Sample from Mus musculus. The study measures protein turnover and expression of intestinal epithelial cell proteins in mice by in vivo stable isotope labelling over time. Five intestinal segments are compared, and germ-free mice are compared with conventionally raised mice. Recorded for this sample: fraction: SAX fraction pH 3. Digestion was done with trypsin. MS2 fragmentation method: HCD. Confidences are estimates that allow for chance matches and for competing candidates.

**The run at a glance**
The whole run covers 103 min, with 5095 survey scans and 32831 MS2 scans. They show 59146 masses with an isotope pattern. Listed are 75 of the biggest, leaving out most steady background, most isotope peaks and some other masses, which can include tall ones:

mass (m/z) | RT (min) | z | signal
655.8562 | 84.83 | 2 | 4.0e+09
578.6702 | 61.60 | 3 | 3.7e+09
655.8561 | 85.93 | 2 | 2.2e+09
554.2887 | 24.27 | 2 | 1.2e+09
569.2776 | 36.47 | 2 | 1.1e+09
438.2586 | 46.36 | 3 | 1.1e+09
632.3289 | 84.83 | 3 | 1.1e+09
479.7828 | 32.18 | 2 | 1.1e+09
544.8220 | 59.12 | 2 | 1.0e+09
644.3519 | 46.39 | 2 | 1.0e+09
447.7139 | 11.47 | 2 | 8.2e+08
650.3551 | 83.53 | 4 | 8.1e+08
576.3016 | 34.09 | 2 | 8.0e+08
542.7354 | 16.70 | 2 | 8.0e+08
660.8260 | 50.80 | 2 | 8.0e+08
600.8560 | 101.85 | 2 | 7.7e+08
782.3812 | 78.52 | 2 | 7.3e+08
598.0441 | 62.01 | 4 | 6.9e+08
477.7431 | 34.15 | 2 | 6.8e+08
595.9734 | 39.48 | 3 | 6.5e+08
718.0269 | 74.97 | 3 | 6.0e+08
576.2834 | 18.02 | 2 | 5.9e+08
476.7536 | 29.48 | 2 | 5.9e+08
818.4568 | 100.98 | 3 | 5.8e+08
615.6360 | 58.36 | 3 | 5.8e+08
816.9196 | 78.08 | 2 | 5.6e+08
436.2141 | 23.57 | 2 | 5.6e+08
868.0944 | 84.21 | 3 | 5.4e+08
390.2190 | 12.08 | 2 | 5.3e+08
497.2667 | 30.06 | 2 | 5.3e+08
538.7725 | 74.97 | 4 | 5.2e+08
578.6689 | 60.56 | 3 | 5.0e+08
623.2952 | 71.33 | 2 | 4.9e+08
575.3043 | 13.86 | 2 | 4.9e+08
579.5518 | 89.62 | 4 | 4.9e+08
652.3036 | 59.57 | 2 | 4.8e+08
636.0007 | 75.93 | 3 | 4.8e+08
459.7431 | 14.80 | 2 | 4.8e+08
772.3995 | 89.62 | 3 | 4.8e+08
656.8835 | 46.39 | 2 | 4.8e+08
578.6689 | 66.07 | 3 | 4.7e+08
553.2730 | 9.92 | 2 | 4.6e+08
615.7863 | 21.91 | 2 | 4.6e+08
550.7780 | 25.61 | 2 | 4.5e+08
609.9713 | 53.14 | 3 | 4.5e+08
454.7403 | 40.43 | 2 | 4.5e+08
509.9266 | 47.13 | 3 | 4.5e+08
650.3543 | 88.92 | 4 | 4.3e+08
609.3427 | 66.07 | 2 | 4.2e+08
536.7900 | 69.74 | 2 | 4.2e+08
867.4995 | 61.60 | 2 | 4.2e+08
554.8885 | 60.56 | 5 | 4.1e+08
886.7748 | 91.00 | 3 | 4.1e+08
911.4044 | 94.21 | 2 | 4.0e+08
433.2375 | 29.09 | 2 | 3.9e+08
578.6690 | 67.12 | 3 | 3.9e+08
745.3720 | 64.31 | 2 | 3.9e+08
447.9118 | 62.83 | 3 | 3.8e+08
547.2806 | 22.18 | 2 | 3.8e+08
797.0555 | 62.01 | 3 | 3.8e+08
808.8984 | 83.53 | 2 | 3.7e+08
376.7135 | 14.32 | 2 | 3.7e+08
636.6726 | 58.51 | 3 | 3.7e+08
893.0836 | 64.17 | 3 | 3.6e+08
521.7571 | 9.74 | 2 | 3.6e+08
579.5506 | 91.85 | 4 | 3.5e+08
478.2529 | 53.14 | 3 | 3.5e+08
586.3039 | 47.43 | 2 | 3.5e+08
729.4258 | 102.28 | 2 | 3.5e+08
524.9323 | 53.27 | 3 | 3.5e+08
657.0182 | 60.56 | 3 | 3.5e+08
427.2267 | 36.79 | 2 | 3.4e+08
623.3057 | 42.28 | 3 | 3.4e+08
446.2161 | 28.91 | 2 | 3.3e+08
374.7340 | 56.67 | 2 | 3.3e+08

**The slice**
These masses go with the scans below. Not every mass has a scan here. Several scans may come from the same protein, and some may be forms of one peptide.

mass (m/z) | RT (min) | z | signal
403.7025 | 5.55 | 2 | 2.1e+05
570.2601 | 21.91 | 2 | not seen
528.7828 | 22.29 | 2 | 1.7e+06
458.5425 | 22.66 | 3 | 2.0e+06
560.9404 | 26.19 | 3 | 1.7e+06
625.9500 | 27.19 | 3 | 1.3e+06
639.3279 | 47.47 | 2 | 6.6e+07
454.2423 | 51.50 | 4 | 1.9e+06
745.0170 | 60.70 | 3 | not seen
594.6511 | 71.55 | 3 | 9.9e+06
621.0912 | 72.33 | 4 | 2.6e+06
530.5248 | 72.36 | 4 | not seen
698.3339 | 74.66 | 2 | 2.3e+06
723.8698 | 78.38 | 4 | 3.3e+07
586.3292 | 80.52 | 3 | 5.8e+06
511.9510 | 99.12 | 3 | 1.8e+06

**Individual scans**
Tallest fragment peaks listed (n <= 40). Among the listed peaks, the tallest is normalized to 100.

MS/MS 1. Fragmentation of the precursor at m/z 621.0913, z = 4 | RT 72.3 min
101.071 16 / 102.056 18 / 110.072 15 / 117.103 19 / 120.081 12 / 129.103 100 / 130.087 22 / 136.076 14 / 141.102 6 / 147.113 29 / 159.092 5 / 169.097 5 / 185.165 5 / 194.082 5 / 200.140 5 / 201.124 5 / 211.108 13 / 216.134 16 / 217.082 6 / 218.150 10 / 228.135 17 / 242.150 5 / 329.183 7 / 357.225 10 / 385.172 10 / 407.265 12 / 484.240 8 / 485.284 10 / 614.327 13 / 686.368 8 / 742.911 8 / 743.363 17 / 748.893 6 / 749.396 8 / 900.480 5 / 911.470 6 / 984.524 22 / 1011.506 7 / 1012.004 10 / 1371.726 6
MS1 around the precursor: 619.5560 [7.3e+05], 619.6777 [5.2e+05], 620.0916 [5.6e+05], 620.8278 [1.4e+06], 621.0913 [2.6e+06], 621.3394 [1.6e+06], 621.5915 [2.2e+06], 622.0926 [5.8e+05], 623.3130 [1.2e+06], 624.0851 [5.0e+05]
Peptide call: VQASKPASEVISEYSRKVDFLK - 0.90
Protein: Vesicle transport protein USE1 (Use1, Q9CQ56)
Ion assignments:
101.071 16 "imm Q" / 102.056 18 "imm E" / 110.072 15 "unknown" / 117.103 19 "unknown" / 120.081 12 "imm F" / 129.103 100 "y1-18" / 130.087 22 "y1-17" / 136.076 14 "imm Y" / 141.102 6 "unknown" / 147.113 29 "y1" / 159.092 5 "unknown" / 169.097 5 "unknown" / 185.165 5 "unknown" / 194.082 5 "unknown" / 200.140 5 "a2" / 201.124 5 "unknown" / 211.108 13 "b2-17" / 216.134 16 "unknown" / 217.082 6 "unknown" / 218.150 10 "unknown" / 228.135 17 "b2" / 242.150 5 "unknown" / 329.183 7 "unknown" / 357.225 10 "unknown" / 385.172 10 "internal PASE" / 407.265 12 "y3" / 484.240 8 "internal PASEV" / 485.284 10 "unknown" / 614.327 13 "unknown" / 686.368 8 "y11^2+" / 742.911 8 "y12^2+" / 743.363 17 "unknown" / 748.893 6 "unknown" / 749.396 8 "unknown" / 900.480 5 "y15^2+" / 911.470 6 "unknown" / 984.524 22 "y17^2+" / 1011.506 7 "unknown" / 1012.004 10 "unknown" / 1371.726 6 "y11"

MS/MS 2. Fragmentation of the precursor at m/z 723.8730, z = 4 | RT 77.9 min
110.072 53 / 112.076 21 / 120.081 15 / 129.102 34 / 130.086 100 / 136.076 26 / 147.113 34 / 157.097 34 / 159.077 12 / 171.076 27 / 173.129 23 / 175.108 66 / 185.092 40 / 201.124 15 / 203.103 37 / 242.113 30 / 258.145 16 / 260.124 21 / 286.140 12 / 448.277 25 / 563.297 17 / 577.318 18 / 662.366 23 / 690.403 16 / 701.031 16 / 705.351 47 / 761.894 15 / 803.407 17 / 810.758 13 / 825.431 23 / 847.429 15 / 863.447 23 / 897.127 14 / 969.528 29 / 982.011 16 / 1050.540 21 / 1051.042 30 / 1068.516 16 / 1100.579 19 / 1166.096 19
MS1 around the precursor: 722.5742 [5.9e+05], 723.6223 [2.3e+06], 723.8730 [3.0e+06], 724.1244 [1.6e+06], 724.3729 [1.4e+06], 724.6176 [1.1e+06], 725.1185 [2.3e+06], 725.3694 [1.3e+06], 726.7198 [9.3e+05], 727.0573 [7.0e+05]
Peptide call: TTTSAVMVHC(cam)LRQKTEDELLETSLK selected as M+2 - 0.90
Protein: Carboxylesterase 1D (Ces1d, Q8VCT4)
Ion assignments:
110.072 53 "imm H" / 112.076 21 "unknown" / 120.081 15 "unknown" / 129.102 34 "y1-18" / 130.086 100 "y1-17" / 136.076 26 "unknown" / 147.113 34 "y1" / 157.097 34 "unknown" / 159.077 12 "internal SA" / 171.076 27 "unknown" / 173.129 23 "internal SL-28" / 175.108 66 "a2" / 185.092 40 "b2-18" / 201.124 15 "internal SL" / 203.103 37 "b2" / 242.113 30 "internal TSA-18" / 258.145 16 "internal SAV" / 260.124 21 "internal TSA" / 286.140 12 "b3-18" / 448.277 25 "y4" / 563.297 17 "unknown" / 577.318 18 "y5" / 662.366 23 "unknown" / 690.403 16 "y6" / 701.031 16 "unknown" / 705.351 47 "unknown" / 761.894 15 "unknown" / 803.407 17 "unknown" / 810.758 13 "unknown" / 825.431 23 "unknown" / 847.429 15 "unknown" / 863.447 23 "unknown" / 897.127 14 "unknown" / 969.528 29 "unknown" / 982.011 16 "y16^2+" / 1050.540 21 "y17^2+" / 1051.042 30 "y17^2+ 13C" / 1068.516 16 "unknown" / 1100.579 19 "unknown" / 1166.096 19 "unknown"

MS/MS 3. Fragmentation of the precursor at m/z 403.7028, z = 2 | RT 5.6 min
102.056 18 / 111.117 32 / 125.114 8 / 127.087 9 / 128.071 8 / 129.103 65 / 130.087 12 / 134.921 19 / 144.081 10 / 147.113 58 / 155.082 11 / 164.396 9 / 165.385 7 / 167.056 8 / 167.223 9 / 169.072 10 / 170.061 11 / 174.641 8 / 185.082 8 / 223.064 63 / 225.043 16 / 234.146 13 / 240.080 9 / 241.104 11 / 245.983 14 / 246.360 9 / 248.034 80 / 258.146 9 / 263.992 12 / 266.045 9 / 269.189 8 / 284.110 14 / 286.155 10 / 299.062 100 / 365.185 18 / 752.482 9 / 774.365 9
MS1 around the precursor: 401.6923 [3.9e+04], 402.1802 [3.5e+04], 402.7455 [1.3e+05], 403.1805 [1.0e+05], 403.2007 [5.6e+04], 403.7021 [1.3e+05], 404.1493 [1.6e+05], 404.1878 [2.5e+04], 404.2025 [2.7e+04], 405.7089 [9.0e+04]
Peptide call: unknown

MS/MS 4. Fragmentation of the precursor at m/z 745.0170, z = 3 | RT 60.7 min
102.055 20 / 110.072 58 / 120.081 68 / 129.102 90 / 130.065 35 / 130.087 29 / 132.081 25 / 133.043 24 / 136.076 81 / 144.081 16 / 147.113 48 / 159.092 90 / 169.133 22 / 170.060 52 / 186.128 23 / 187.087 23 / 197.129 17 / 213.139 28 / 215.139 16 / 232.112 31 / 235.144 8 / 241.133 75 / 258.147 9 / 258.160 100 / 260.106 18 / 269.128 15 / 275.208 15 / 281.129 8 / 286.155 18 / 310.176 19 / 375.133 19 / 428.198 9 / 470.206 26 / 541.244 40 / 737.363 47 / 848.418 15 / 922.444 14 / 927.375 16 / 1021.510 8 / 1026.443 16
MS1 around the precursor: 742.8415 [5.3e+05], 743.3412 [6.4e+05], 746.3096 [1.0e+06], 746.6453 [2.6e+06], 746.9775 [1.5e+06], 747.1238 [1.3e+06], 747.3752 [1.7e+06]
Peptide call: WVC(cam)VDC(cam)VHGVVGQPVAC(cam)YK - 0.90
Protein: DNA repair protein complementing XP-C cells homolog (Xpc, P51612)
Ion assignments:
102.055 20 "unknown" / 110.072 58 "imm H" / 120.081 68 "unknown" / 129.102 90 "y1-18" / 130.065 35 "unknown" / 130.087 29 "y1-17" / 132.081 25 "unknown" / 133.043 24 "imm C(cam)" / 136.076 81 "imm Y" / 144.081 16 "unknown" / 147.113 48 "y1" / 159.092 90 "imm W" / 169.133 22 "internal PV-28" / 170.060 52 "unknown" / 186.128 23 "unknown" / 187.087 23 "unknown" / 197.129 17 "internal PV" / 213.139 28 "unknown" / 215.139 16 "unknown" / 232.112 31 "internal VC(cam)-28" / 235.144 8 "unknown" / 241.133 75 "unknown" / 258.147 9 "unknown" / 258.160 100 "a2" / 260.106 18 "internal VC(cam)" / 269.128 15 "unknown" / 275.208 15 "unknown" / 281.129 8 "unknown" / 286.155 18 "b2" / 310.176 19 "y2" / 375.133 19 "internal C(cam)VD" / 428.198 9 "internal PVAC(cam)" / 470.206 26 "y3" / 541.244 40 "y4" / 737.363 47 "y6" / 848.418 15 "unknown" / 922.444 14 "y8" / 927.375 16 "unknown" / 1021.510 8 "y9" / 1026.443 16 "unknown"

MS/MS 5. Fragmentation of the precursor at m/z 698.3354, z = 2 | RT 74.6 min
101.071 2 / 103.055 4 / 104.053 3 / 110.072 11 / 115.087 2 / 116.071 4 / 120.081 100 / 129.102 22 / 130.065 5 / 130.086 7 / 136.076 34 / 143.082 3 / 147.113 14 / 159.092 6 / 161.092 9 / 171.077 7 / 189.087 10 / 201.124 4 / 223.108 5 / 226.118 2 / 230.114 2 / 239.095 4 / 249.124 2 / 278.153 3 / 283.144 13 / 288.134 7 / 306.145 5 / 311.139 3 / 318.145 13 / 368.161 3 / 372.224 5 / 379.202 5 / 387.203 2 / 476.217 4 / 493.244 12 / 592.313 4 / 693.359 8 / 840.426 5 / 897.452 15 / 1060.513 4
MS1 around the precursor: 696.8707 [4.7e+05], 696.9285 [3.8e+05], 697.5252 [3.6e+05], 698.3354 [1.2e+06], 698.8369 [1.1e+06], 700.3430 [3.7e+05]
Peptide call: TSFYGFTVNTMK - 0.99
Protein: Alpha-N-acetylgalactosaminide alpha-2,6-sialyltransferase 2 (St6galnac2, P70277)
Ion assignments:
101.071 2 "unknown" / 103.055 4 "unknown" / 104.053 3 "imm M" / 110.072 11 "unknown" / 115.087 2 "unknown" / 116.071 4 "unknown" / 120.081 100 "imm F" / 129.102 22 "y1-18" / 130.065 5 "unknown" / 130.086 7 "y1-17" / 136.076 34 "imm Y" / 143.082 3 "unknown" / 147.113 14 "y1" / 159.092 6 "unknown" / 161.092 9 "a2" / 171.077 7 "b2-18" / 189.087 10 "b2" / 201.124 4 "internal TV" / 223.108 5 "unknown" / 226.118 2 "unknown" / 230.114 2 "unknown" / 239.095 4 "unknown" / 249.124 2 "internal FT" / 278.153 3 "y2" / 283.144 13 "internal FY-28" / 288.134 7 "internal GFT-18" / 306.145 5 "internal GFT" / 311.139 3 "internal FY" / 318.145 13 "b3-18" / 368.161 3 "internal FYG" / 372.224 5 "unknown" / 379.202 5 "y3" / 387.203 2 "unknown" / 476.217 4 "y4-17" / 493.244 12 "y4" / 592.313 4 "y5" / 693.359 8 "y6" / 840.426 5 "y7" / 897.452 15 "y8" / 1060.513 4 "y9"

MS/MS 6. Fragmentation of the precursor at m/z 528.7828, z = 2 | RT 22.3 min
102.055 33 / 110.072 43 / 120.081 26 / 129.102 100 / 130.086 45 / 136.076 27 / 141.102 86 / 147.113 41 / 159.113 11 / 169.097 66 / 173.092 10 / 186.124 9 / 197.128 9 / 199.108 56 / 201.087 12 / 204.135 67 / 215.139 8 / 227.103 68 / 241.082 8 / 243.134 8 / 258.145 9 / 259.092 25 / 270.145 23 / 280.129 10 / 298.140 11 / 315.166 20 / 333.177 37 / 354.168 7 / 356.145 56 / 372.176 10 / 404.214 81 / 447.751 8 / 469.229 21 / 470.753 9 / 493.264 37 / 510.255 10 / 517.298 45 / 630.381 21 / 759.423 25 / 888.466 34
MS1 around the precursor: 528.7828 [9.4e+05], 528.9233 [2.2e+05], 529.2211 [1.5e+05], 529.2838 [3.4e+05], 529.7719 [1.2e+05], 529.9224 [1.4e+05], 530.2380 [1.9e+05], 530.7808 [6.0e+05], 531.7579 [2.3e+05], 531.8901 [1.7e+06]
Peptide call: APEEILAE(cam)K - 0.75; else other - 0.25
Protein: Carboxylesterase 1D (Ces1d, Q8VCT4) (or a close relative), if the peptide is right
Ion assignments:
102.055 33 "imm E" / 110.072 43 "unknown" / 120.081 26 "unknown" / 129.102 100 "y1-18" / 130.086 45 "y1-17" / 136.076 27 "unknown" / 141.102 86 "a2" / 147.113 41 "y1" / 159.113 11 "unknown" / 169.097 66 "b2" / 173.092 10 "unknown" / 186.124 9 "unknown" / 197.128 9 "unknown" / 199.108 56 "internal PE-28" / 201.087 12 "unknown" / 204.135 67 "unknown" / 215.139 8 "internal EI-28" / 227.103 68 "internal PE" / 241.082 8 "internal EE-18" / 243.134 8 "internal EI" / 258.145 9 "unknown" / 259.092 25 "internal EE" / 270.145 23 "a3" / 280.129 10 "b3-18" / 298.140 11 "b3" / 315.166 20 "y2-18" / 333.177 37 "y2" / 354.168 7 "internal EEI-18" / 356.145 56 "internal PEE" / 372.176 10 "internal EEI" / 404.214 81 "y3" / 447.751 8 "unknown" / 469.229 21 "internal PEEI" / 470.753 9 "unknown" / 493.264 37 "y8^2+" / 510.255 10 "unknown" / 517.298 45 "y4" / 630.381 21 "y5" / 759.423 25 "y6" / 888.466 34 "y7"

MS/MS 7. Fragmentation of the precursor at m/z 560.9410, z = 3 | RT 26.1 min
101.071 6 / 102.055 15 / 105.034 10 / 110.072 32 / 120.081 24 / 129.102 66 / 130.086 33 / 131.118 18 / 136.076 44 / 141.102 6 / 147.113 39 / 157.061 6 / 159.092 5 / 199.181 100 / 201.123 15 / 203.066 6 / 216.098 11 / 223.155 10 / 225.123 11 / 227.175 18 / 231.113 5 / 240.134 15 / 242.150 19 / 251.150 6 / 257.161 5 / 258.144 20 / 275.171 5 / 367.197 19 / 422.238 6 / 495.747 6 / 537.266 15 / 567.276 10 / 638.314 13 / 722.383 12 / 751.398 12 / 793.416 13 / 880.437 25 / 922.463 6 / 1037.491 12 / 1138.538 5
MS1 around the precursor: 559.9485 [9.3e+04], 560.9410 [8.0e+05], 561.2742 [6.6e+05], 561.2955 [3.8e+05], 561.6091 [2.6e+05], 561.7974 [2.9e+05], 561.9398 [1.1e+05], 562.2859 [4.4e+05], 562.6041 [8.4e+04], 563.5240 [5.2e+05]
Peptide call: LLSDNTDEAK(cam)DFQK - 0.90
Protein: Tetraspanin-8 (Tspan8, Q8R3G9)
Ion assignments:
101.071 6 "imm Q" / 102.055 15 "imm E" / 105.034 10 "unknown" / 110.072 32 "unknown" / 120.081 24 "imm F" / 129.102 66 "y1-18" / 130.086 33 "y1-17" / 131.118 18 "unknown" / 136.076 44 "unknown" / 141.102 6 "unknown" / 147.113 39 "y1" / 157.061 6 "unknown" / 159.092 5 "unknown" / 199.181 100 "a2" / 201.123 15 "internal LS" / 203.066 6 "internal SD" / 216.098 11 "internal NT" / 223.155 10 "unknown" / 225.123 11 "unknown" / 227.175 18 "b2" / 231.113 5 "unknown" / 240.134 15 "unknown" / 242.150 19 "unknown" / 251.150 6 "unknown" / 257.161 5 "y2-18" / 258.144 20 "y2-17" / 275.171 5 "y2" / 367.197 19 "unknown" / 422.238 6 "y3" / 495.747 6 "unknown" / 537.266 15 "y4" / 567.276 10 "unknown" / 638.314 13 "unknown" / 722.383 12 "y5" / 751.398 12 "unknown" / 793.416 13 "y6" / 880.437 25 "unknown" / 922.463 6 "y7" / 1037.491 12 "y8" / 1138.538 5 "y9"

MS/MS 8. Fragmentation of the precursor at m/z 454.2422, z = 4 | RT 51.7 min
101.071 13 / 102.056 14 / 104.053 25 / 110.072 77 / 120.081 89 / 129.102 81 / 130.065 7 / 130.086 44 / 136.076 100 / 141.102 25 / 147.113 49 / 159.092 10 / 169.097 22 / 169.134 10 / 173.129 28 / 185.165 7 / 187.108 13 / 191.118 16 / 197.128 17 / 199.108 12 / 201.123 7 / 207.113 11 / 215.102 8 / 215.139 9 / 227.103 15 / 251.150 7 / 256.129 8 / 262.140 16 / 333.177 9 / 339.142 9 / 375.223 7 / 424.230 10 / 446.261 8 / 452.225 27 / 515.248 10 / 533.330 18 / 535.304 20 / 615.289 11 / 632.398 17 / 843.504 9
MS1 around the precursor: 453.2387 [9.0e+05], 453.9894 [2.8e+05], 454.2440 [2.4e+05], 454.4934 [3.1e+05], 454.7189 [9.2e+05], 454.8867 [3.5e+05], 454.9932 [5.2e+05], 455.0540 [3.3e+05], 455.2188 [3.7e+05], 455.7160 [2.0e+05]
Peptide call: VDGKDVMPEVNRVLDK - 0.90
Protein: Glucose-6-phosphate isomerase (Gpi, P06745)
Ion assignments:
101.071 13 "unknown" / 102.056 14 "imm E" / 104.053 25 "imm M" / 110.072 77 "unknown" / 120.081 89 "unknown" / 129.102 81 "y1-18" / 130.065 7 "unknown" / 130.086 44 "y1-17" / 136.076 100 "unknown" / 141.102 25 "unknown" / 147.113 49 "y1" / 159.092 10 "unknown" / 169.097 22 "unknown" / 169.134 10 "unknown" / 173.129 28 "unknown" / 185.165 7 "unknown" / 187.108 13 "a2" / 191.118 16 "unknown" / 197.128 17 "unknown" / 199.108 12 "unknown" / 201.123 7 "unknown" / 207.113 11 "unknown" / 215.102 8 "b2" / 215.139 9 "unknown" / 227.103 15 "unknown" / 251.150 7 "unknown" / 256.129 8 "unknown" / 262.140 16 "y2" / 333.177 9 "unknown" / 339.142 9 "unknown" / 375.223 7 "y3" / 424.230 10 "unknown" / 446.261 8 "unknown" / 452.225 27 "unknown" / 515.248 10 "b5" / 533.330 18 "unknown" / 535.304 20 "y9^2+" / 615.289 11 "unknown" / 632.398 17 "unknown" / 843.504 9 "y7"

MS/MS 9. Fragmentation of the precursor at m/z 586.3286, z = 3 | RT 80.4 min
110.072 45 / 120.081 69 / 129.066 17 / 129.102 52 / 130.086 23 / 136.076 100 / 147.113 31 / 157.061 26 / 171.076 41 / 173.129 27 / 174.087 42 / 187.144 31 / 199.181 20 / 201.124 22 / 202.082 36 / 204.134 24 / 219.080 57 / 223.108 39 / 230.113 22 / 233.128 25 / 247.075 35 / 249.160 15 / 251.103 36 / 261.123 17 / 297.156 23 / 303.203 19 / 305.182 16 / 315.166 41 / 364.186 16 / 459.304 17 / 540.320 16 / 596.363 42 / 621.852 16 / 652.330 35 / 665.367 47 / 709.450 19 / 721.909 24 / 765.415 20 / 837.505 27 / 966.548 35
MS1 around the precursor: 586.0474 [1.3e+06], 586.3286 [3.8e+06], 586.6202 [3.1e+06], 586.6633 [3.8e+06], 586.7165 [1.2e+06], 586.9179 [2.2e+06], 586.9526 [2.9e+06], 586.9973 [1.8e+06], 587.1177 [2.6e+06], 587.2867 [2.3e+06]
Peptide call: NSLISYLEQIHRGVK - 0.99
Protein: Carboxypeptidase E (Cpe, Q00493)
Ion assignments:
110.072 45 "imm H" / 120.081 69 "unknown" / 129.066 17 "unknown" / 129.102 52 "y1-18" / 130.086 23 "y1-17" / 136.076 100 "imm Y" / 147.113 31 "y1" / 157.061 26 "unknown" / 171.076 41 "unknown" / 173.129 27 "internal SL-28" / 174.087 42 "a2" / 187.144 31 "unknown" / 199.181 20 "unknown" / 201.124 22 "internal SL" / 202.082 36 "b2" / 204.134 24 "unknown" / 219.080 57 "unknown" / 223.108 39 "internal SY-28" / 230.113 22 "unknown" / 233.128 25 "unknown" / 247.075 35 "unknown" / 249.160 15 "unknown" / 251.103 36 "internal SY" / 261.123 17 "unknown" / 297.156 23 "b3-18" / 303.203 19 "y3" / 305.182 16 "unknown" / 315.166 41 "b3" / 364.186 16 "internal ISY" / 459.304 17 "y4" / 540.320 16 "y9^2+" / 596.363 42 "y5" / 621.852 16 "y10^2+" / 652.330 35 "unknown" / 665.367 47 "y11^2+" / 709.450 19 "y6" / 721.909 24 "y12^2+" / 765.415 20 "unknown" / 837.505 27 "y7" / 966.548 35 "y8"

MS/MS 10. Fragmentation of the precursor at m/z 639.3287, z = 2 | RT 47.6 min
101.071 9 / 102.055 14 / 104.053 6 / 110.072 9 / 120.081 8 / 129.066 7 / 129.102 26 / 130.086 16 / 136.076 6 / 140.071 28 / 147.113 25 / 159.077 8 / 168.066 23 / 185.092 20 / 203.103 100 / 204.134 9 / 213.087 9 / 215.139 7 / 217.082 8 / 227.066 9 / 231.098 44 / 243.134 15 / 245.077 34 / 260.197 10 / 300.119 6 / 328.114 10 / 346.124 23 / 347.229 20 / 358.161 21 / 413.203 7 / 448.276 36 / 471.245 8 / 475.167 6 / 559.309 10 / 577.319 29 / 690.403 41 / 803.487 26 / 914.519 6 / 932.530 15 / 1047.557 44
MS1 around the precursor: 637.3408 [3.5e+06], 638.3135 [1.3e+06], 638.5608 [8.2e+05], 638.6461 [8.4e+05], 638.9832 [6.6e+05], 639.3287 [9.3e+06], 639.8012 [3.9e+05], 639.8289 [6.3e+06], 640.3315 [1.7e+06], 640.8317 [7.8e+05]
Peptide call: TEDELLETSLK - 0.99
Protein: Carboxylesterase 1D (Ces1d, Q8VCT4)
Ion assignments:
101.071 9 "unknown" / 102.055 14 "imm E" / 104.053 6 "unknown" / 110.072 9 "unknown" / 120.081 8 "unknown" / 129.066 7 "unknown" / 129.102 26 "y1-18" / 130.086 16 "y1-17" / 136.076 6 "unknown" / 140.071 28 "unknown" / 147.113 25 "y1" / 159.077 8 "unknown" / 168.066 23 "unknown" / 185.092 20 "unknown" / 203.103 100 "a2" / 204.134 9 "unknown" / 213.087 9 "b2-18" / 215.139 7 "internal EL-28" / 217.082 8 "internal ED-28" / 227.066 9 "internal ED-18" / 231.098 44 "b2" / 243.134 15 "internal EL" / 245.077 34 "internal ED" / 260.197 10 "y2" / 300.119 6 "unknown" / 328.114 10 "b3-18" / 346.124 23 "b3" / 347.229 20 "y3" / 358.161 21 "internal DEL" / 413.203 7 "unknown" / 448.276 36 "y4" / 471.245 8 "internal DELL" / 475.167 6 "b4" / 559.309 10 "y5-18" / 577.319 29 "y5" / 690.403 41 "y6" / 803.487 26 "y7" / 914.519 6 "y8-18" / 932.530 15 "y8" / 1047.557 44 "y9"

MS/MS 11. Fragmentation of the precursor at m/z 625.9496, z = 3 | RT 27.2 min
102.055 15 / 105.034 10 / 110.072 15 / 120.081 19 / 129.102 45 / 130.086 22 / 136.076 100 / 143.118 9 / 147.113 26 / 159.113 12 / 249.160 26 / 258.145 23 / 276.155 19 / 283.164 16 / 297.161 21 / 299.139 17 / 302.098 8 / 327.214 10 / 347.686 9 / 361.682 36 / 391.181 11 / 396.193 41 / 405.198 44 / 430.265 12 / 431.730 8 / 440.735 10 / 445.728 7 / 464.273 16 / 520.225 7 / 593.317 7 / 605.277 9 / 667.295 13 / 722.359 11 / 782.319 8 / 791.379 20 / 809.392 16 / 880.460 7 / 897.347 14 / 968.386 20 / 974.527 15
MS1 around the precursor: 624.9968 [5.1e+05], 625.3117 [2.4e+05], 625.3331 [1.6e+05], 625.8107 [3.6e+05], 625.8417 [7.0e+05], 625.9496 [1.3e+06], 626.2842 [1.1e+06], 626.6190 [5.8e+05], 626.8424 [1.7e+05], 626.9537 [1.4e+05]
Peptide call: VARHEESVADDFEDEK - 0.99
Protein: DNA repair protein complementing XP-C cells homolog (Xpc, P51612)
Ion assignments:
102.055 15 "imm E" / 105.034 10 "unknown" / 110.072 15 "imm H" / 120.081 19 "imm F" / 129.102 45 "y1-18" / 130.086 22 "y1-17" / 136.076 100 "unknown" / 143.118 9 "a2" / 147.113 26 "y1" / 159.113 12 "unknown" / 249.160 26 "unknown" / 258.145 23 "y2-18" / 276.155 19 "y2" / 283.164 16 "unknown" / 297.161 21 "b5^2+" / 299.139 17 "unknown" / 302.098 8 "internal ADD" / 327.214 10 "b3" / 347.686 9 "unknown" / 361.682 36 "b6^2+" / 391.181 11 "y3" / 396.193 41 "b7-18^2+" / 405.198 44 "b7^2+" / 430.265 12 "unknown" / 431.730 8 "unknown" / 440.735 10 "unknown" / 445.728 7 "b8-18^2+" / 464.273 16 "b4" / 520.225 7 "y4" / 593.317 7 "b5" / 605.277 9 "b11^2+" / 667.295 13 "y5" / 722.359 11 "b6" / 782.319 8 "y6" / 791.379 20 "b7-18" / 809.392 16 "b7" / 880.460 7 "unknown" / 897.347 14 "y7" / 968.386 20 "y8" / 974.527 15 "unknown"

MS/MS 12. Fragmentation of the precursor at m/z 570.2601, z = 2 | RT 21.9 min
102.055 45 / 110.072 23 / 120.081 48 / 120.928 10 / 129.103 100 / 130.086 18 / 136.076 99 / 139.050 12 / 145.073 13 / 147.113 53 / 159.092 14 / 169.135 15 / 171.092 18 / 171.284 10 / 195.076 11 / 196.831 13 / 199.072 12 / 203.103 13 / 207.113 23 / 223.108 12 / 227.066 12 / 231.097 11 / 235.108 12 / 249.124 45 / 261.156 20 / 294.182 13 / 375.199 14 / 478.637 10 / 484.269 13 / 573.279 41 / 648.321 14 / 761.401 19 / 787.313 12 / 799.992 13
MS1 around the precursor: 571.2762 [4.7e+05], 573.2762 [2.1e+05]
Peptide call: no peptide assigned

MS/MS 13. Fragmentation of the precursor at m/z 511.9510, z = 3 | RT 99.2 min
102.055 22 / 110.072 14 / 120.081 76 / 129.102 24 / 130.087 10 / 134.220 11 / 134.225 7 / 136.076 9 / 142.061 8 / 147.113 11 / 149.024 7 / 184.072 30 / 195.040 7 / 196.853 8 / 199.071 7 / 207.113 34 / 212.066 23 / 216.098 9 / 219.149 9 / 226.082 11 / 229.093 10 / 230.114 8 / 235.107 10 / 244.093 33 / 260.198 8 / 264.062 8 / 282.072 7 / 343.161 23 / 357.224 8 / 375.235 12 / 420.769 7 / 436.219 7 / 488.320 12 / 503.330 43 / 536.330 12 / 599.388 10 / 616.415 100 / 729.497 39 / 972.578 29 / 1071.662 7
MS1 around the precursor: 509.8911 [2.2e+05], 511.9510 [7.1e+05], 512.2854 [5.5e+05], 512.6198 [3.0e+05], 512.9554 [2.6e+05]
Peptide call: NNSFVNEIISRIK - 0.99
Protein: DNA mismatch repair protein Msh2 (Msh2, P43247)
Ion assignments:
102.055 22 "imm E" / 110.072 14 "unknown" / 120.081 76 "imm F" / 129.102 24 "y1-18" / 130.087 10 "y1-17" / 134.220 11 "unknown" / 134.225 7 "unknown" / 136.076 9 "unknown" / 142.061 8 "unknown" / 147.113 11 "y1" / 149.024 7 "unknown" / 184.072 30 "unknown" / 195.040 7 "unknown" / 196.853 8 "unknown" / 199.071 7 "unknown" / 207.113 34 "internal SF-28" / 212.066 23 "b2-17" / 216.098 9 "internal NE-28" / 219.149 9 "unknown" / 226.082 11 "internal NE-18" / 229.093 10 "b2" / 230.114 8 "unknown" / 235.107 10 "internal SF" / 244.093 33 "internal NE" / 260.198 8 "y2" / 264.062 8 "unknown" / 282.072 7 "unknown" / 343.161 23 "internal VNE" / 357.224 8 "internal ISR" / 375.235 12 "unknown" / 420.769 7 "y7-18^2+" / 436.219 7 "unknown" / 488.320 12 "unknown" / 503.330 43 "y4" / 536.330 12 "y9^2+" / 599.388 10 "y5-17" / 616.415 100 "y5" / 729.497 39 "y6" / 972.578 29 "y8" / 1071.662 7 "unknown"

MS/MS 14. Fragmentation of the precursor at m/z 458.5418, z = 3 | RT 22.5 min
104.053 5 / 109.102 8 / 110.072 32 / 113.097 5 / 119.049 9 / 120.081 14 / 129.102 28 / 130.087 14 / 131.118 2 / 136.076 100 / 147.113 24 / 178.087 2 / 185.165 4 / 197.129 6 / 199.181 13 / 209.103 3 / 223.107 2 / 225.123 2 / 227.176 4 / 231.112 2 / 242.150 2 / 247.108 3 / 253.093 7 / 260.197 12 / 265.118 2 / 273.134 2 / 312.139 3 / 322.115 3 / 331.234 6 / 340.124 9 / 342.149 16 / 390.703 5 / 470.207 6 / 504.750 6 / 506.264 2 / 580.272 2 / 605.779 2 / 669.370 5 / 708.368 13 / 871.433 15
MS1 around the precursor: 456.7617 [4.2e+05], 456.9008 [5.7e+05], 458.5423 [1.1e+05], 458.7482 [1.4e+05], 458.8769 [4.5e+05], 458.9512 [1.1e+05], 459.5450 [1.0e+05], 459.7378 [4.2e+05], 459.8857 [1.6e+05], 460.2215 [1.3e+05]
Peptide call: YSDHYFEREK - 0.99
Protein: Alpha-N-acetylgalactosaminide alpha-2,6-sialyltransferase 2 (St6galnac2, P70277)
Ion assignments:
104.053 5 "unknown" / 109.102 8 "unknown" / 110.072 32 "imm H" / 113.097 5 "unknown" / 119.049 9 "unknown" / 120.081 14 "imm F" / 129.102 28 "y1-18" / 130.087 14 "y1-17" / 131.118 2 "unknown" / 136.076 100 "imm Y" / 147.113 24 "y1" / 178.087 2 "unknown" / 185.165 4 "unknown" / 197.129 6 "unknown" / 199.181 13 "unknown" / 209.103 3 "unknown" / 223.107 2 "a2" / 225.123 2 "unknown" / 227.176 4 "unknown" / 231.112 2 "unknown" / 242.150 2 "unknown" / 247.108 3 "unknown" / 253.093 7 "internal DH" / 260.197 12 "unknown" / 265.118 2 "unknown" / 273.134 2 "unknown" / 312.139 3 "unknown" / 322.115 3 "internal SDH-18" / 331.234 6 "unknown" / 340.124 9 "internal SDH" / 342.149 16 "unknown" / 390.703 5 "unknown" / 470.207 6 "unknown" / 504.750 6 "y7^2+" / 506.264 2 "unknown" / 580.272 2 "unknown" / 605.779 2 "y9^2+" / 669.370 5 "unknown" / 708.368 13 "y5" / 871.433 15 "y6"

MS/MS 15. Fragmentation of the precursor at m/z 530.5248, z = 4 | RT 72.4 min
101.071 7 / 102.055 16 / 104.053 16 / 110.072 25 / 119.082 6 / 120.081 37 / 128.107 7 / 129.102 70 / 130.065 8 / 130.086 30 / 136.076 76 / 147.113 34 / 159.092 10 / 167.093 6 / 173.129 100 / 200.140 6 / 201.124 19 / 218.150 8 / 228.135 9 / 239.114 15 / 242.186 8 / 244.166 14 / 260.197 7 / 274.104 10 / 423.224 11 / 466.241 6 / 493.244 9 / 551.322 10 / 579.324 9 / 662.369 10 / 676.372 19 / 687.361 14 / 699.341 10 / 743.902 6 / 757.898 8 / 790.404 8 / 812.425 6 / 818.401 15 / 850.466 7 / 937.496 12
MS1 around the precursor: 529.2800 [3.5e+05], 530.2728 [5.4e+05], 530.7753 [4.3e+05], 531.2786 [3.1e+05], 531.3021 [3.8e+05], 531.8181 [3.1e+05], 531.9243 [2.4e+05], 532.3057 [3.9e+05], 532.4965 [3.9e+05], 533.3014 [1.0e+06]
Peptide call: SLTQVRAMMYSGELKFEK selected as M+1 - 0.90
Protein: Inosine-5'-monophosphate dehydrogenase 2 (Impdh2, P24547)
Ion assignments:
101.071 7 "imm Q" / 102.055 16 "imm E" / 104.053 16 "imm M" / 110.072 25 "unknown" / 119.082 6 "unknown" / 120.081 37 "imm F" / 128.107 7 "unknown" / 129.102 70 "y1-18" / 130.065 8 "unknown" / 130.086 30 "y1-17" / 136.076 76 "imm Y" / 147.113 34 "y1" / 159.092 10 "unknown" / 167.093 6 "unknown" / 173.129 100 "a2" / 200.140 6 "internal QV-28" / 201.124 19 "b2" / 218.150 8 "unknown" / 228.135 9 "internal QV" / 239.114 15 "unknown" / 242.186 8 "internal LK" / 244.166 14 "unknown" / 260.197 7 "unknown" / 274.104 10 "internal SGE" / 423.224 11 "y3" / 466.241 6 "unknown" / 493.244 9 "unknown" / 551.322 10 "y4" / 579.324 9 "unknown" / 662.369 10 "unknown" / 676.372 19 "unknown" / 687.361 14 "unknown" / 699.341 10 "unknown" / 743.902 6 "unknown" / 757.898 8 "unknown" / 790.404 8 "unknown" / 812.425 6 "unknown" / 818.401 15 "unknown" / 850.466 7 "y7" / 937.496 12 "y8"

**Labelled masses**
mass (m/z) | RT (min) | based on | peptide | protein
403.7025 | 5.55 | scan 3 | unlabelled | -
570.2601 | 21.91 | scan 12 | unlabelled | -
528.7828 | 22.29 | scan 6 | APEEILAE(cam)K (uncertain) | Ces1d (or a close relative), if the peptide is right
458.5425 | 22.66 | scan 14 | YSDHYFEREK | St6galnac2
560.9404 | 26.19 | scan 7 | LLSDNTDEAK(cam)DFQK | Tspan8
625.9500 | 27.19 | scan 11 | VARHEESVADDFEDEK | Xpc
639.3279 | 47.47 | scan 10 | TEDELLETSLK | Ces1d
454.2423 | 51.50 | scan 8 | VDGKDVMPEVNRVLDK | Gpi
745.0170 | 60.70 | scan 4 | WVC(cam)VDC(cam)VHGVVGQPVAC(cam)YK | Xpc
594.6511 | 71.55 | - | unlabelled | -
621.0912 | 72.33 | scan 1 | VQASKPASEVISEYSRKVDFLK | Use1
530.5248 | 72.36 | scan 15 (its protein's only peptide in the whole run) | SLTQVRAMMYSGELKFEK selected as M+1 | Impdh2 (rests on one peptide)
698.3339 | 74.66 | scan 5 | TSFYGFTVNTMK | St6galnac2
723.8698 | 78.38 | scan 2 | TTTSAVMVHC(cam)LRQKTEDELLETSLK selected as M+2 | Ces1d
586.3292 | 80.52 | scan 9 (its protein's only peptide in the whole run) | NSLISYLEQIHRGVK | Cpe (rests on one peptide)
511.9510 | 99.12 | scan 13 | NNSFVNEIISRIK | Msh2

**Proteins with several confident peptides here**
- Scans 2 and 10: 2 peptides of Carboxylesterase 1D (Ces1d, Q8VCT4). These scans cover residues 275-299 of its 565 residues. Scan 6 may belong here too.
- Scans 4 and 11: 2 peptides of DNA repair protein complementing XP-C cells homolog (Xpc, P51612). These scans cover residues 23-38 and 535-553 of its 930 residues.
- Scans 5 and 14: 2 peptides of Alpha-N-acetylgalactosaminide alpha-2,6-sialyltransferase 2 (St6galnac2, P70277). These scans cover residues 193-204 and 332-341 of its 373 residues.